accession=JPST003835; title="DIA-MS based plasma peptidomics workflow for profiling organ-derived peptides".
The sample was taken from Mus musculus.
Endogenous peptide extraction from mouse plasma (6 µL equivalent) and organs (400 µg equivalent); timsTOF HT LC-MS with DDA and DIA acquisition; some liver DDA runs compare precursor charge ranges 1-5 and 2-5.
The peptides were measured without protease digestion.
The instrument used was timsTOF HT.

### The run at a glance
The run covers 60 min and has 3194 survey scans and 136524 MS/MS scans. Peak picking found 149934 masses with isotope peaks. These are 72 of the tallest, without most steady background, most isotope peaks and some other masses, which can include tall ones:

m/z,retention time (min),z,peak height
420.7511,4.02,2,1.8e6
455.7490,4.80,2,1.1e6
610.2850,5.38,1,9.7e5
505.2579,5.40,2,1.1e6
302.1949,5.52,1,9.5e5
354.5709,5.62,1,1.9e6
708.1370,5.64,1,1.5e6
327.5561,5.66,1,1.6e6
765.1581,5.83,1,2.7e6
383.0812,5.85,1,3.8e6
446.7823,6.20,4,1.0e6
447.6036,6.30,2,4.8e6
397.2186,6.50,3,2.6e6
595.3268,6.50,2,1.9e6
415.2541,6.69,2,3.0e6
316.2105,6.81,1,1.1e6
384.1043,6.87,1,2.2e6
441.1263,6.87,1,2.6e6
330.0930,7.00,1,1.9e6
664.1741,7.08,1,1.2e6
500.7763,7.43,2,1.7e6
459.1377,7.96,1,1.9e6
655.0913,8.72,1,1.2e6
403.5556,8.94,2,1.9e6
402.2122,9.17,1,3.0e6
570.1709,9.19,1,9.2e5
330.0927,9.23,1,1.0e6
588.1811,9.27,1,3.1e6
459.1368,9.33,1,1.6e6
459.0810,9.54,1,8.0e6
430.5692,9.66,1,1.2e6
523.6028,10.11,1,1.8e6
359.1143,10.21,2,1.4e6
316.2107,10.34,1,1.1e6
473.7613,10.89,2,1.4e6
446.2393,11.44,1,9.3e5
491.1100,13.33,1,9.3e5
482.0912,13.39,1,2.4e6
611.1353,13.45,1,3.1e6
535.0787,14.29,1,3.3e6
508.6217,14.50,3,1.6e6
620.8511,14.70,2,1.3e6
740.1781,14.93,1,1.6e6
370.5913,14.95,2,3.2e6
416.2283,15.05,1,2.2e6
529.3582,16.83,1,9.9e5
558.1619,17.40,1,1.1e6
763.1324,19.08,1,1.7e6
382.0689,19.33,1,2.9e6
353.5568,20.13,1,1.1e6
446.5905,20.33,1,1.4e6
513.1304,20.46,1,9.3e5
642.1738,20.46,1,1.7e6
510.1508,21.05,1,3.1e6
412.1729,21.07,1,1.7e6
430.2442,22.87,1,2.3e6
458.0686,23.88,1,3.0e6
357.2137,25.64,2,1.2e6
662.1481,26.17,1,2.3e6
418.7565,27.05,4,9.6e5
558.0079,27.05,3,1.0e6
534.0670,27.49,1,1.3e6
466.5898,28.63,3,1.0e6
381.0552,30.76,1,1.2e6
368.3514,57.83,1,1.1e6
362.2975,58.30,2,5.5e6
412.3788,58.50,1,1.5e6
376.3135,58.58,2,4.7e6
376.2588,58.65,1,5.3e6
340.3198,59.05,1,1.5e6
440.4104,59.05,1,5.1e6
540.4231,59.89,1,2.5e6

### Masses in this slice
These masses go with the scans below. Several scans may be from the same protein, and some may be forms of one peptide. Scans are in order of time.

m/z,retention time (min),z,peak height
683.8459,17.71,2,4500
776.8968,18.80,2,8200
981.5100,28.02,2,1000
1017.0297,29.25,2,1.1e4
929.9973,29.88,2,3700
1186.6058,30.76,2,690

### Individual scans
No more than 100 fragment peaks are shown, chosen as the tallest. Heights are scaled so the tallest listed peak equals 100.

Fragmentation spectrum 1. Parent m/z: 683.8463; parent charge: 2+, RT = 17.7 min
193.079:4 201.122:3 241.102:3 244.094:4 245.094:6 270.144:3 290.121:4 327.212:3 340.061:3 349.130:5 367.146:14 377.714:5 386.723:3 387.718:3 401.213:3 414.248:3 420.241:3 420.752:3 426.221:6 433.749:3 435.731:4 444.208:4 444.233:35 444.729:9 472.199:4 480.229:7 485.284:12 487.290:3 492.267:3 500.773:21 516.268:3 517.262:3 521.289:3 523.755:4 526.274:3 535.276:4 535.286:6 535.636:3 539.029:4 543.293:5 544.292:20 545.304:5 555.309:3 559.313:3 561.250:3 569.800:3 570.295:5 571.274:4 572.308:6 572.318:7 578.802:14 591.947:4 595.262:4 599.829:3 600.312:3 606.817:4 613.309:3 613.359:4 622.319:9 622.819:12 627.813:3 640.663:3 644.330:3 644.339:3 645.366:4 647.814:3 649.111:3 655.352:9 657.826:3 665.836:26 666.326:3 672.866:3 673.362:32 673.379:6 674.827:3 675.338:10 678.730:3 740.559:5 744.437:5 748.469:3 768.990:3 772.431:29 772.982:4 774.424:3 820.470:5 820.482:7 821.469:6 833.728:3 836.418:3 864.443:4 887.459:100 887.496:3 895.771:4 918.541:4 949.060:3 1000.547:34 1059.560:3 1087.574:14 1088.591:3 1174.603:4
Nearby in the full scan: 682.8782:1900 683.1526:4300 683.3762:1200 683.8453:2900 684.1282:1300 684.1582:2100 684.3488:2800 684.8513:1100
Best candidate: RGLSASTVDLSSSS
Reliability: confident
From: Kinesin light chain 4 (Klc4, Q9DBS5)
What each peak is:
193.079  y2
201.122  internal LS
327.212  b3
349.130  y4-H2O
367.146  y4
377.714  b8-H2O 2+
386.723  b8 2+
414.248  b4
444.233  b9 2+
480.229  y5
485.284  b5
492.267  b10-NH3 2+
500.773  b10 2+
535.286  b11-H2O 2+
544.292  b11 2+
572.318  b6
578.802  b12-H2O 2+
595.262  y6
622.319  b13-H2O 2+
622.819  b13-NH3 2+
645.366  a7
655.352  b7-H2O
673.362  b7
674.827  precursor-H2O 2+
675.338  precursor-NH3 2+
744.437  a8
772.431  b8
887.459  b9
1000.547  b10
1087.574  b11
1174.603  b12

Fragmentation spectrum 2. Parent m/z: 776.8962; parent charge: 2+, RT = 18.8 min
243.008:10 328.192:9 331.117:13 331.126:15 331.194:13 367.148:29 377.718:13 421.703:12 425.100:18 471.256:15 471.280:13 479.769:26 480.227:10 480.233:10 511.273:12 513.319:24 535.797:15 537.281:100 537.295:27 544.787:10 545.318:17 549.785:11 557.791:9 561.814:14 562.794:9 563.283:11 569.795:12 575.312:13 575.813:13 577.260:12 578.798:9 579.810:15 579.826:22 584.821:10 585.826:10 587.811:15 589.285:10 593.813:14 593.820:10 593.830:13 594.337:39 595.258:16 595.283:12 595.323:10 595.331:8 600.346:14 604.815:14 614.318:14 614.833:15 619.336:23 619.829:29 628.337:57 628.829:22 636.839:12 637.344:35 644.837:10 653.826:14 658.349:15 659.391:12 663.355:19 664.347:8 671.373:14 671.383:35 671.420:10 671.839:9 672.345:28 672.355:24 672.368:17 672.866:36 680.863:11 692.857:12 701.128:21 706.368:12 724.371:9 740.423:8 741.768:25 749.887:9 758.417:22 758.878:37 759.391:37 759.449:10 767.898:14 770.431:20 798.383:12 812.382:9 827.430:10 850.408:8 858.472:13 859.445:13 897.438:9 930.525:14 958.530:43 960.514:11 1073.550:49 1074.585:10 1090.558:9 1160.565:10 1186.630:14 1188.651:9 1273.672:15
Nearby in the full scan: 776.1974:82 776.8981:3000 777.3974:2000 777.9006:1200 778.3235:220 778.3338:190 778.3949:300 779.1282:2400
Against scan 1, this peptide measures about 186.10 Da heavier. Shared peaks include scan 1's y4, y5 and y6. Moved by the same mass: scan 1's b3 to 513.319 (b5 here), b4 to 600.346 (b6 here), b5 to 671.383 (b7 here), b6 to 758.417 (b8 here), b8 to 958.530 (b10 here).
Best candidate: VSRGLSASTVDLSSSS
Reliability: confident
From: Kinesin light chain 4 (Klc4, Q9DBS5)
What each peak is:
367.148  y4
471.256  b10-NH3 2+
479.769  b10 2+
480.227  y5
513.319  b5
537.281  b11 2+
584.821  b12-H2O 2+
593.820  b12 2+
595.258  y6
600.346  b6
628.337  b13-H2O 2+
628.829  b13-NH3 2+
637.344  b13 2+
671.383  b7
671.839  b14-H2O 2+
672.345  b14-NH3 2+
680.863  b14 2+
724.371  b15 2+
758.417  b8
767.898  precursor-H2O 2+
958.530  b10
1073.550  b11
1186.630  b12
1273.672  b13

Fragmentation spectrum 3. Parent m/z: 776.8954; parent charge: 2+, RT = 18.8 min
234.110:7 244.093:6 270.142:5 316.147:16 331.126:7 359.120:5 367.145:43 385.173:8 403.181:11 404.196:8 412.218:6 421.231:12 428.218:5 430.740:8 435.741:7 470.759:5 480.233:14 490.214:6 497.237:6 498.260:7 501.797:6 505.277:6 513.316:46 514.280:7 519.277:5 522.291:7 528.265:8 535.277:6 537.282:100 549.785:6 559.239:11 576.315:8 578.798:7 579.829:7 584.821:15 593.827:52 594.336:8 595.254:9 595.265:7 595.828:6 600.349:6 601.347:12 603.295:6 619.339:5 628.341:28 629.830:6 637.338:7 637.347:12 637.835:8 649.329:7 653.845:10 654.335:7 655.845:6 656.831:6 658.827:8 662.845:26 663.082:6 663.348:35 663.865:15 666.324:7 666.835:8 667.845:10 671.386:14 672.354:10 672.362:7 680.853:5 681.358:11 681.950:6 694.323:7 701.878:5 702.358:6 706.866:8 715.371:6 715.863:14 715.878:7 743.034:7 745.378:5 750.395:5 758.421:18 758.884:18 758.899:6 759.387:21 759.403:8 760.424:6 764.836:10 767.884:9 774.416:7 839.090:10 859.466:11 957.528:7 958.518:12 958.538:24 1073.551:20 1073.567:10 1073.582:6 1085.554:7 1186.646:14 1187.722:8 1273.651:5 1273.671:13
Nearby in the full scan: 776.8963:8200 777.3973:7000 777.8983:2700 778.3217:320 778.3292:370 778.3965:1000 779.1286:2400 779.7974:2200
The same precursor as scan 2 and at about the same time. Recurring here: that scan's b12, b12 2+, b13, b13 2+, b14 2+, y4, y5 and y6.
Best candidate: VSRGLSASTVDLSSSS
Reliability: confident
From: Kinesin light chain 4 (Klc4, Q9DBS5)
What each peak is:
367.145  y4
403.181  internal STVD
421.231  b9-H2O 2+
470.759  b10-H2O 2+
480.233  y5
513.316  b5
537.282  b11 2+
584.821  b12-H2O 2+
593.827  b12 2+
595.254  y6
600.349  b6
628.341  b13-H2O 2+
637.338  b13 2+
637.835  b13 2+ isotope
671.386  b7
672.354  b14-NH3 2+
680.853  b14 2+
694.323  y7
715.371  b15-H2O 2+
715.863  b15-NH3 2+
715.878  b15-H2O 2+ isotope
758.421  b8
767.884  precursor-H2O 2+
859.466  b9
958.538  b10
1073.551  b11
1186.646  b12
1273.671  b13

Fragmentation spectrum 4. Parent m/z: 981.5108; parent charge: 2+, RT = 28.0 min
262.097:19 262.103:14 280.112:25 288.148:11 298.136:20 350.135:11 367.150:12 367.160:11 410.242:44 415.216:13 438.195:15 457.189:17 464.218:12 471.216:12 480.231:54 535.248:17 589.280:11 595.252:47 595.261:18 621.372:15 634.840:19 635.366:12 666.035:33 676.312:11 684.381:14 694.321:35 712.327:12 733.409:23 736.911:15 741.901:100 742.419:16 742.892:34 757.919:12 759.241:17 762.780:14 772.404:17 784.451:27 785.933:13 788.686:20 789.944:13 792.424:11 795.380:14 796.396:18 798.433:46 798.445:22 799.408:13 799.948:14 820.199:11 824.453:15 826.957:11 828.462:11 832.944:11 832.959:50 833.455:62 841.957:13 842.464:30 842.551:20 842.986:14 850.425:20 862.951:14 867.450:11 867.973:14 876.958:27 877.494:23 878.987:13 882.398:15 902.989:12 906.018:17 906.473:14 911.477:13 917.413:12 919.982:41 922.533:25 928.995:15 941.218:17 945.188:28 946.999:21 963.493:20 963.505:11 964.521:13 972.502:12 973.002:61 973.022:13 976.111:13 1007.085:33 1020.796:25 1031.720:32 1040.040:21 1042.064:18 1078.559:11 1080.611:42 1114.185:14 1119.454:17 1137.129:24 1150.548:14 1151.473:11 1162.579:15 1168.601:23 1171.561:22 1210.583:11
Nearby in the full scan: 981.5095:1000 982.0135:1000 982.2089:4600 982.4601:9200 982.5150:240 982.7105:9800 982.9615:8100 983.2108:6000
Relative to scan 2, the neutral mass is about 409.23 Da heavier. The peaks in common include that scan's y4, y5 and y6. Moved by the same mass, divided by the ion's charge: scan 2's b5 to 922.533 (b9 here), b7 to 1080.611 (b11 here), b10 2+ to 684.381 (b14 2+ here), b11 2+ to 741.901 (b15 2+ here), b12 2+ to 798.445 (b16 2+ here).
Best candidate: APLQVSRGLSASTVDLSSSS
Reliability: confident
From: Kinesin light chain 4 (Klc4, Q9DBS5)
What each peak is:
262.103  y3-H2O
280.112  y3
367.150  y4
410.242  b4
415.216  internal VDLS
480.231  y5
595.261  y6
634.840  b13 2+
676.312  y7-H2O
684.381  b14 2+
694.321  y7
741.901  b15 2+
792.424  b8-NH3
795.380  y8
798.445  b16 2+
832.959  b17-H2O 2+
833.455  b17-NH3 2+
841.957  b17 2+
876.958  b18-NH3 2+
882.398  y9
919.982  b19-H2O 2+
922.533  b9
928.995  b19 2+
972.502  precursor-H2O 2+
973.002  precursor-NH3 2+
1080.611  b11
1210.583  y13

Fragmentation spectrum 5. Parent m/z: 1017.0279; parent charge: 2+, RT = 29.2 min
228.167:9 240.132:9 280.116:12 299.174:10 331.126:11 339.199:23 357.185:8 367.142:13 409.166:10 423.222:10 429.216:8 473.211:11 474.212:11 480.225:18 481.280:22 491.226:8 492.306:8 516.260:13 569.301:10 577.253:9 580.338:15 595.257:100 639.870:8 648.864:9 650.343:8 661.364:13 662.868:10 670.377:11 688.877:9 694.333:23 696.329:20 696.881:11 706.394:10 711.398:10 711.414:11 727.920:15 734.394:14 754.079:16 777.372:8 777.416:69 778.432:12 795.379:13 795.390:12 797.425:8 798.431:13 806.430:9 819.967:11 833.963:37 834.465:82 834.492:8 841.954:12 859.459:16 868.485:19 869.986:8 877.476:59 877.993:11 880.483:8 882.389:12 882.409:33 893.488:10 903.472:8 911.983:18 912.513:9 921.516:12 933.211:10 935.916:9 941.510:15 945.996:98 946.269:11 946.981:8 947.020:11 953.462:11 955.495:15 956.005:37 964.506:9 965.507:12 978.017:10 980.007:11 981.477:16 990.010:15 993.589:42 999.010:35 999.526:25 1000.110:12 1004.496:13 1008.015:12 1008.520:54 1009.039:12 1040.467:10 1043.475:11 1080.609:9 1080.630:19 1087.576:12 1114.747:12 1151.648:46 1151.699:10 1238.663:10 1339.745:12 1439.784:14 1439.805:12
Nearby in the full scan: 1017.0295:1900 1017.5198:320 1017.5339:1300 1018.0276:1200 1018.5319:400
Compared with scan 4, the neutral mass is about 71.03 Da heavier. Shared peaks include that scan's y3, y4, y5, y6, y7, y8 and y9. Shifted by that mass, divided by the ion's charge: that scan's b4 to 481.280 (b5 here), b9 to 993.589 (b10 here), b11 to 1151.648 (b12 here), b15 2+ to 777.416 (b16 2+ here), b16 2+ to 833.963 (b17 2+ here).
Best candidate: AAPLQVSRGLSASTVDLSSSS
Reliability: confident
From: Kinesin light chain 4 (Klc4, Q9DBS5)
What each peak is:
240.132  b3
280.116  y3
367.142  y4
480.225  y5
481.280  b5
577.253  y6-H2O
580.338  b6
595.257  y6
650.343  b7-NH3
661.364  b14-H2O 2+
670.377  b14 2+
694.333  y7
711.398  b15-NH3 2+
777.372  y8-H2O
777.416  b16 2+
795.379  y8
833.963  b17 2+
868.485  b18-H2O 2+
877.476  b18 2+
880.483  b9
882.409  y9
911.983  b19-H2O 2+
945.996  y19 2+
955.495  b20-H2O 2+
956.005  b20-NH3 2+
964.506  b20 2+
993.589  b10
1008.015  precursor-H2O 2+
1008.520  precursor-NH3 2+
1040.467  y11
1080.609  b11
1151.648  b12
1238.663  b13
1339.745  b14

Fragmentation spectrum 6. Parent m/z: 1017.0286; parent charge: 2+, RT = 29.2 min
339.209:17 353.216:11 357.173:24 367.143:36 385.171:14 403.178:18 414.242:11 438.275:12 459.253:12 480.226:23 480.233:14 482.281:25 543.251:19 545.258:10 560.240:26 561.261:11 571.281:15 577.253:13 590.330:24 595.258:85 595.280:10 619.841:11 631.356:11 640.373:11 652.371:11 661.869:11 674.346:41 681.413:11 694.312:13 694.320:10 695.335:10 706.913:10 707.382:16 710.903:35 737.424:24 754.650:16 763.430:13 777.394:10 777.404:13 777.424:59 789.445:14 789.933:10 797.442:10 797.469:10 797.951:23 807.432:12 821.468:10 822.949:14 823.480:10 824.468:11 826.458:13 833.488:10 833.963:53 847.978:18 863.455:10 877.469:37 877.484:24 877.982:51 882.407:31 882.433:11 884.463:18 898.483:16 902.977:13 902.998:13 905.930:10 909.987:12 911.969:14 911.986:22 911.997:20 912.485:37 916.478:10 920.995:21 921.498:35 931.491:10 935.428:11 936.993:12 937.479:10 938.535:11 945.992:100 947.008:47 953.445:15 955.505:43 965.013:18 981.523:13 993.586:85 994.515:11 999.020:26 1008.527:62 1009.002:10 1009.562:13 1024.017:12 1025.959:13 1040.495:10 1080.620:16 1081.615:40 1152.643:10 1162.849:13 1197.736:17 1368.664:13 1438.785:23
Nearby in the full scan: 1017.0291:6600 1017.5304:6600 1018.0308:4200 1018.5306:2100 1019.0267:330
The same precursor as scan 5 and at about the same time. Shared peaks include scan 5's b17 2+, b18 2+, y4, y5, y6, y7, y9 and y19 2+.
Best candidate: AAPLQVSRGLSASTVDLSSSS
Reliability: confident
From: Kinesin light chain 4 (Klc4, Q9DBS5)
What each peak is:
353.216  b4
367.143  y4
438.275  internal PLQV
480.233  y5
577.253  y6-H2O
595.258  y6
619.841  b13 2+
661.869  b14-NH3 2+
694.320  y7
710.903  b15-H2O 2+
777.424  b16 2+
823.480  b8
833.963  b17 2+
877.469  b18 2+
882.407  y9
911.986  b19-H2O 2+
912.485  b19-NH3 2+
920.995  b19 2+
921.498  b19 2+ isotope
935.428  y10-H2O
936.993  y19-H2O 2+
937.479  y19-NH3 2+
945.992  y19 2+
953.445  y10
955.505  b20-H2O 2+
981.523  y20 2+
993.586  b10
1008.527  precursor-NH3 2+
1080.620  b11
1438.785  b15

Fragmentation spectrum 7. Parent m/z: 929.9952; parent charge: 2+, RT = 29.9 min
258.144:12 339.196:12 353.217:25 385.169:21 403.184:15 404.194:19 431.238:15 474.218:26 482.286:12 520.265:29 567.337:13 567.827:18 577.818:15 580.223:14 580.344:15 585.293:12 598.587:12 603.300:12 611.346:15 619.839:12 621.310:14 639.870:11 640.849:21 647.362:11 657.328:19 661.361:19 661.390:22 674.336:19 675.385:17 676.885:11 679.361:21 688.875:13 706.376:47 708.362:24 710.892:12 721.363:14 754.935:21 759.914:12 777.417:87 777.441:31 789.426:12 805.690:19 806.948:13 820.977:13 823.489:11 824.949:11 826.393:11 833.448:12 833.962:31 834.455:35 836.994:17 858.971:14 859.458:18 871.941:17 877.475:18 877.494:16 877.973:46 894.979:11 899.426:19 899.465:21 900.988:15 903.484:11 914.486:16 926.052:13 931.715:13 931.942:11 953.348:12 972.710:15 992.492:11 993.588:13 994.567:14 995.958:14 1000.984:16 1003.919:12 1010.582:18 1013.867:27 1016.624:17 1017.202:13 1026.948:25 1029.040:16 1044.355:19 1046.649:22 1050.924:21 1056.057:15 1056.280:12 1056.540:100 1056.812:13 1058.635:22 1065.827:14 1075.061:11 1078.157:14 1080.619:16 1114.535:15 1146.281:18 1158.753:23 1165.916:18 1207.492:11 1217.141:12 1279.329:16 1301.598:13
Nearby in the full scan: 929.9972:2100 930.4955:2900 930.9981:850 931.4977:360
Relative to scan 5, the neutral mass is about 174.07 Da lighter. Recurring here: scan 5's b6, b10, b11, b16 2+, b17 2+ and b18 2+. Moved by the same mass, divided by the ion's charge: that scan's y7 to 520.265 (y5 here), y8 to 621.310 (y6 here), y19 2+ to 858.971 (y17 2+ here).
Best candidate: AAPLQVSRGLSASTVDLSS
Reliability: confident
From: Kinesin light chain 4 (Klc4, Q9DBS5)
What each peak is:
258.144  internal GLS
353.217  b4
403.184  y4-H2O
520.265  y5
567.827  b12-NH3 2+
580.344  b6
603.300  y6-H2O
619.839  b13 2+
621.310  y6
661.361  b14-H2O 2+
710.892  b15-H2O 2+
777.417  b16 2+
823.489  b8
824.949  b17-H2O 2+
833.962  b17 2+
858.971  y17 2+
877.475  b18 2+
993.588  b10
1080.619  b11

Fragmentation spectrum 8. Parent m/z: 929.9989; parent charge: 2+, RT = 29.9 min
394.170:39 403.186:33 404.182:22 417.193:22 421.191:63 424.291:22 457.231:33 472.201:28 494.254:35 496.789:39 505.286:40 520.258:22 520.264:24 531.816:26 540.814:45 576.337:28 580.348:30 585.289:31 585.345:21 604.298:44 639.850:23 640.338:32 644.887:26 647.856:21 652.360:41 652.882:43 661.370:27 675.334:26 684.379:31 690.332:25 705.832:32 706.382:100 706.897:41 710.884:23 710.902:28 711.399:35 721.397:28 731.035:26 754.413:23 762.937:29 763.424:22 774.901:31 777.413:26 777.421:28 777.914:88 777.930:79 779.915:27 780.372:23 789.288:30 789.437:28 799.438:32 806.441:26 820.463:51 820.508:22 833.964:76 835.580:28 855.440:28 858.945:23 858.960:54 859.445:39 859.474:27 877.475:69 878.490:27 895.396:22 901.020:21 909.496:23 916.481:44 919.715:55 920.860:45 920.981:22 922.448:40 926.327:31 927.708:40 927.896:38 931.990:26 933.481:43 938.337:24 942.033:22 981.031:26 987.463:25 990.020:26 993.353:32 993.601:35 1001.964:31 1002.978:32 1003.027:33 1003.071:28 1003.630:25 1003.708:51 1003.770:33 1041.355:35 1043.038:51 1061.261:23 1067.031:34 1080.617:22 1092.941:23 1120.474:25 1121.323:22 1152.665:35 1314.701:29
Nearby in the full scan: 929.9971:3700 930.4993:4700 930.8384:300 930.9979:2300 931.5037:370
The same precursor as scan 7 and at about the same time. Recurring here: scan 7's b6, b10, b11, b16 2+, b17 2+, b18 2+, y5 and y17 2+.
Best candidate: AAPLQVSRGLSASTVDLSS
Reliability: confident
From: Kinesin light chain 4 (Klc4, Q9DBS5)
What each peak is:
403.186  y4-H2O
421.191  y4
520.264  y5
531.816  b11-H2O 2+
540.814  b11 2+
576.337  b12 2+
580.348  b6
640.338  y13 2+
661.370  b14-H2O 2+
690.332  y7-H2O
710.902  b15-H2O 2+
711.399  b15-NH3 2+
777.421  b16 2+
806.441  b8-NH3
833.964  b17 2+
858.960  y17 2+
877.475  b18 2+
920.981  precursor-H2O 2+
993.601  b10
1080.617  b11

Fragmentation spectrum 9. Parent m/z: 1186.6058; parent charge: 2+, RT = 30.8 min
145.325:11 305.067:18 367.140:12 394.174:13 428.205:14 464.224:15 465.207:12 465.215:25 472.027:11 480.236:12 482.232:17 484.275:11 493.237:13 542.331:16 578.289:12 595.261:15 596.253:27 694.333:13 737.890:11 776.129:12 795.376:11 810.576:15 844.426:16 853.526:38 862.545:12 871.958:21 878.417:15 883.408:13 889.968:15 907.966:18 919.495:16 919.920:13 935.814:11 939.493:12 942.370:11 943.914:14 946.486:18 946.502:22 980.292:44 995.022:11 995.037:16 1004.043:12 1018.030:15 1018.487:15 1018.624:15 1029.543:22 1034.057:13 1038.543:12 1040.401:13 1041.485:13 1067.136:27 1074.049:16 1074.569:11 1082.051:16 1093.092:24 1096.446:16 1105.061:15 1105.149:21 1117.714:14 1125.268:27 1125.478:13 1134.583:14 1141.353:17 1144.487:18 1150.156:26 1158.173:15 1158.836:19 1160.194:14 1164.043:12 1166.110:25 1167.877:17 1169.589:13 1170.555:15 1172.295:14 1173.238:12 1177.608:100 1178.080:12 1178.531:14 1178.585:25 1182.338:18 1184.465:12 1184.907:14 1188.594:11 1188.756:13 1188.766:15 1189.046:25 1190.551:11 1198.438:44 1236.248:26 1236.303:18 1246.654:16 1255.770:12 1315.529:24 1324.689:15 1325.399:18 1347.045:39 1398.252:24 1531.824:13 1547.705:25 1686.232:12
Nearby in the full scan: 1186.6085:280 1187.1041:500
Against scan 6, this peptide measures about 339.15 Da heavier. Recurring here: scan 6's y4, y5, y6 and y7.
Best candidate: QPNAAPLQVSRGLSASTVDLSSSS
Reliability: fairly confident
From: Kinesin light chain 4 (Klc4, Q9DBS5)
What each peak is:
367.140  y4
394.174  b4-NH3
464.224  b5-H2O
465.207  b5-NH3
480.236  y5
482.232  b5
595.261  y6
694.333  y7
795.376  y8
919.495  b9
995.022  b20-NH3 2+
1038.543  b21-NH3 2+
1074.049  y22 2+
1082.051  b22-NH3 2+
1177.608  precursor-H2O 2+
1178.080  precursor-NH3 2+
1178.585  precursor-NH3 2+ isotope

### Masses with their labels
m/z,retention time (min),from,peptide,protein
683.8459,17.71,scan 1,RGLSASTVDLSSSS,Klc4
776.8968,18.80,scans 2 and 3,VSRGLSASTVDLSSSS,Klc4
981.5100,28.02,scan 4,APLQVSRGLSASTVDLSSSS,Klc4
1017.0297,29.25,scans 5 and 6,AAPLQVSRGLSASTVDLSSSS,Klc4
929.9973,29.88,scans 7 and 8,AAPLQVSRGLSASTVDLSS,Klc4
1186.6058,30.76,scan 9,QPNAAPLQVSRGLSASTVDLSSSS,Klc4

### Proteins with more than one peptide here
- Scans 1, 2, 3, 4, 5, 6, 7, 8 and 9: 6 peptides of Kinesin light chain 4 (Klc4, Q9DBS5). These scans cover residues 596-619 of its 619 residues.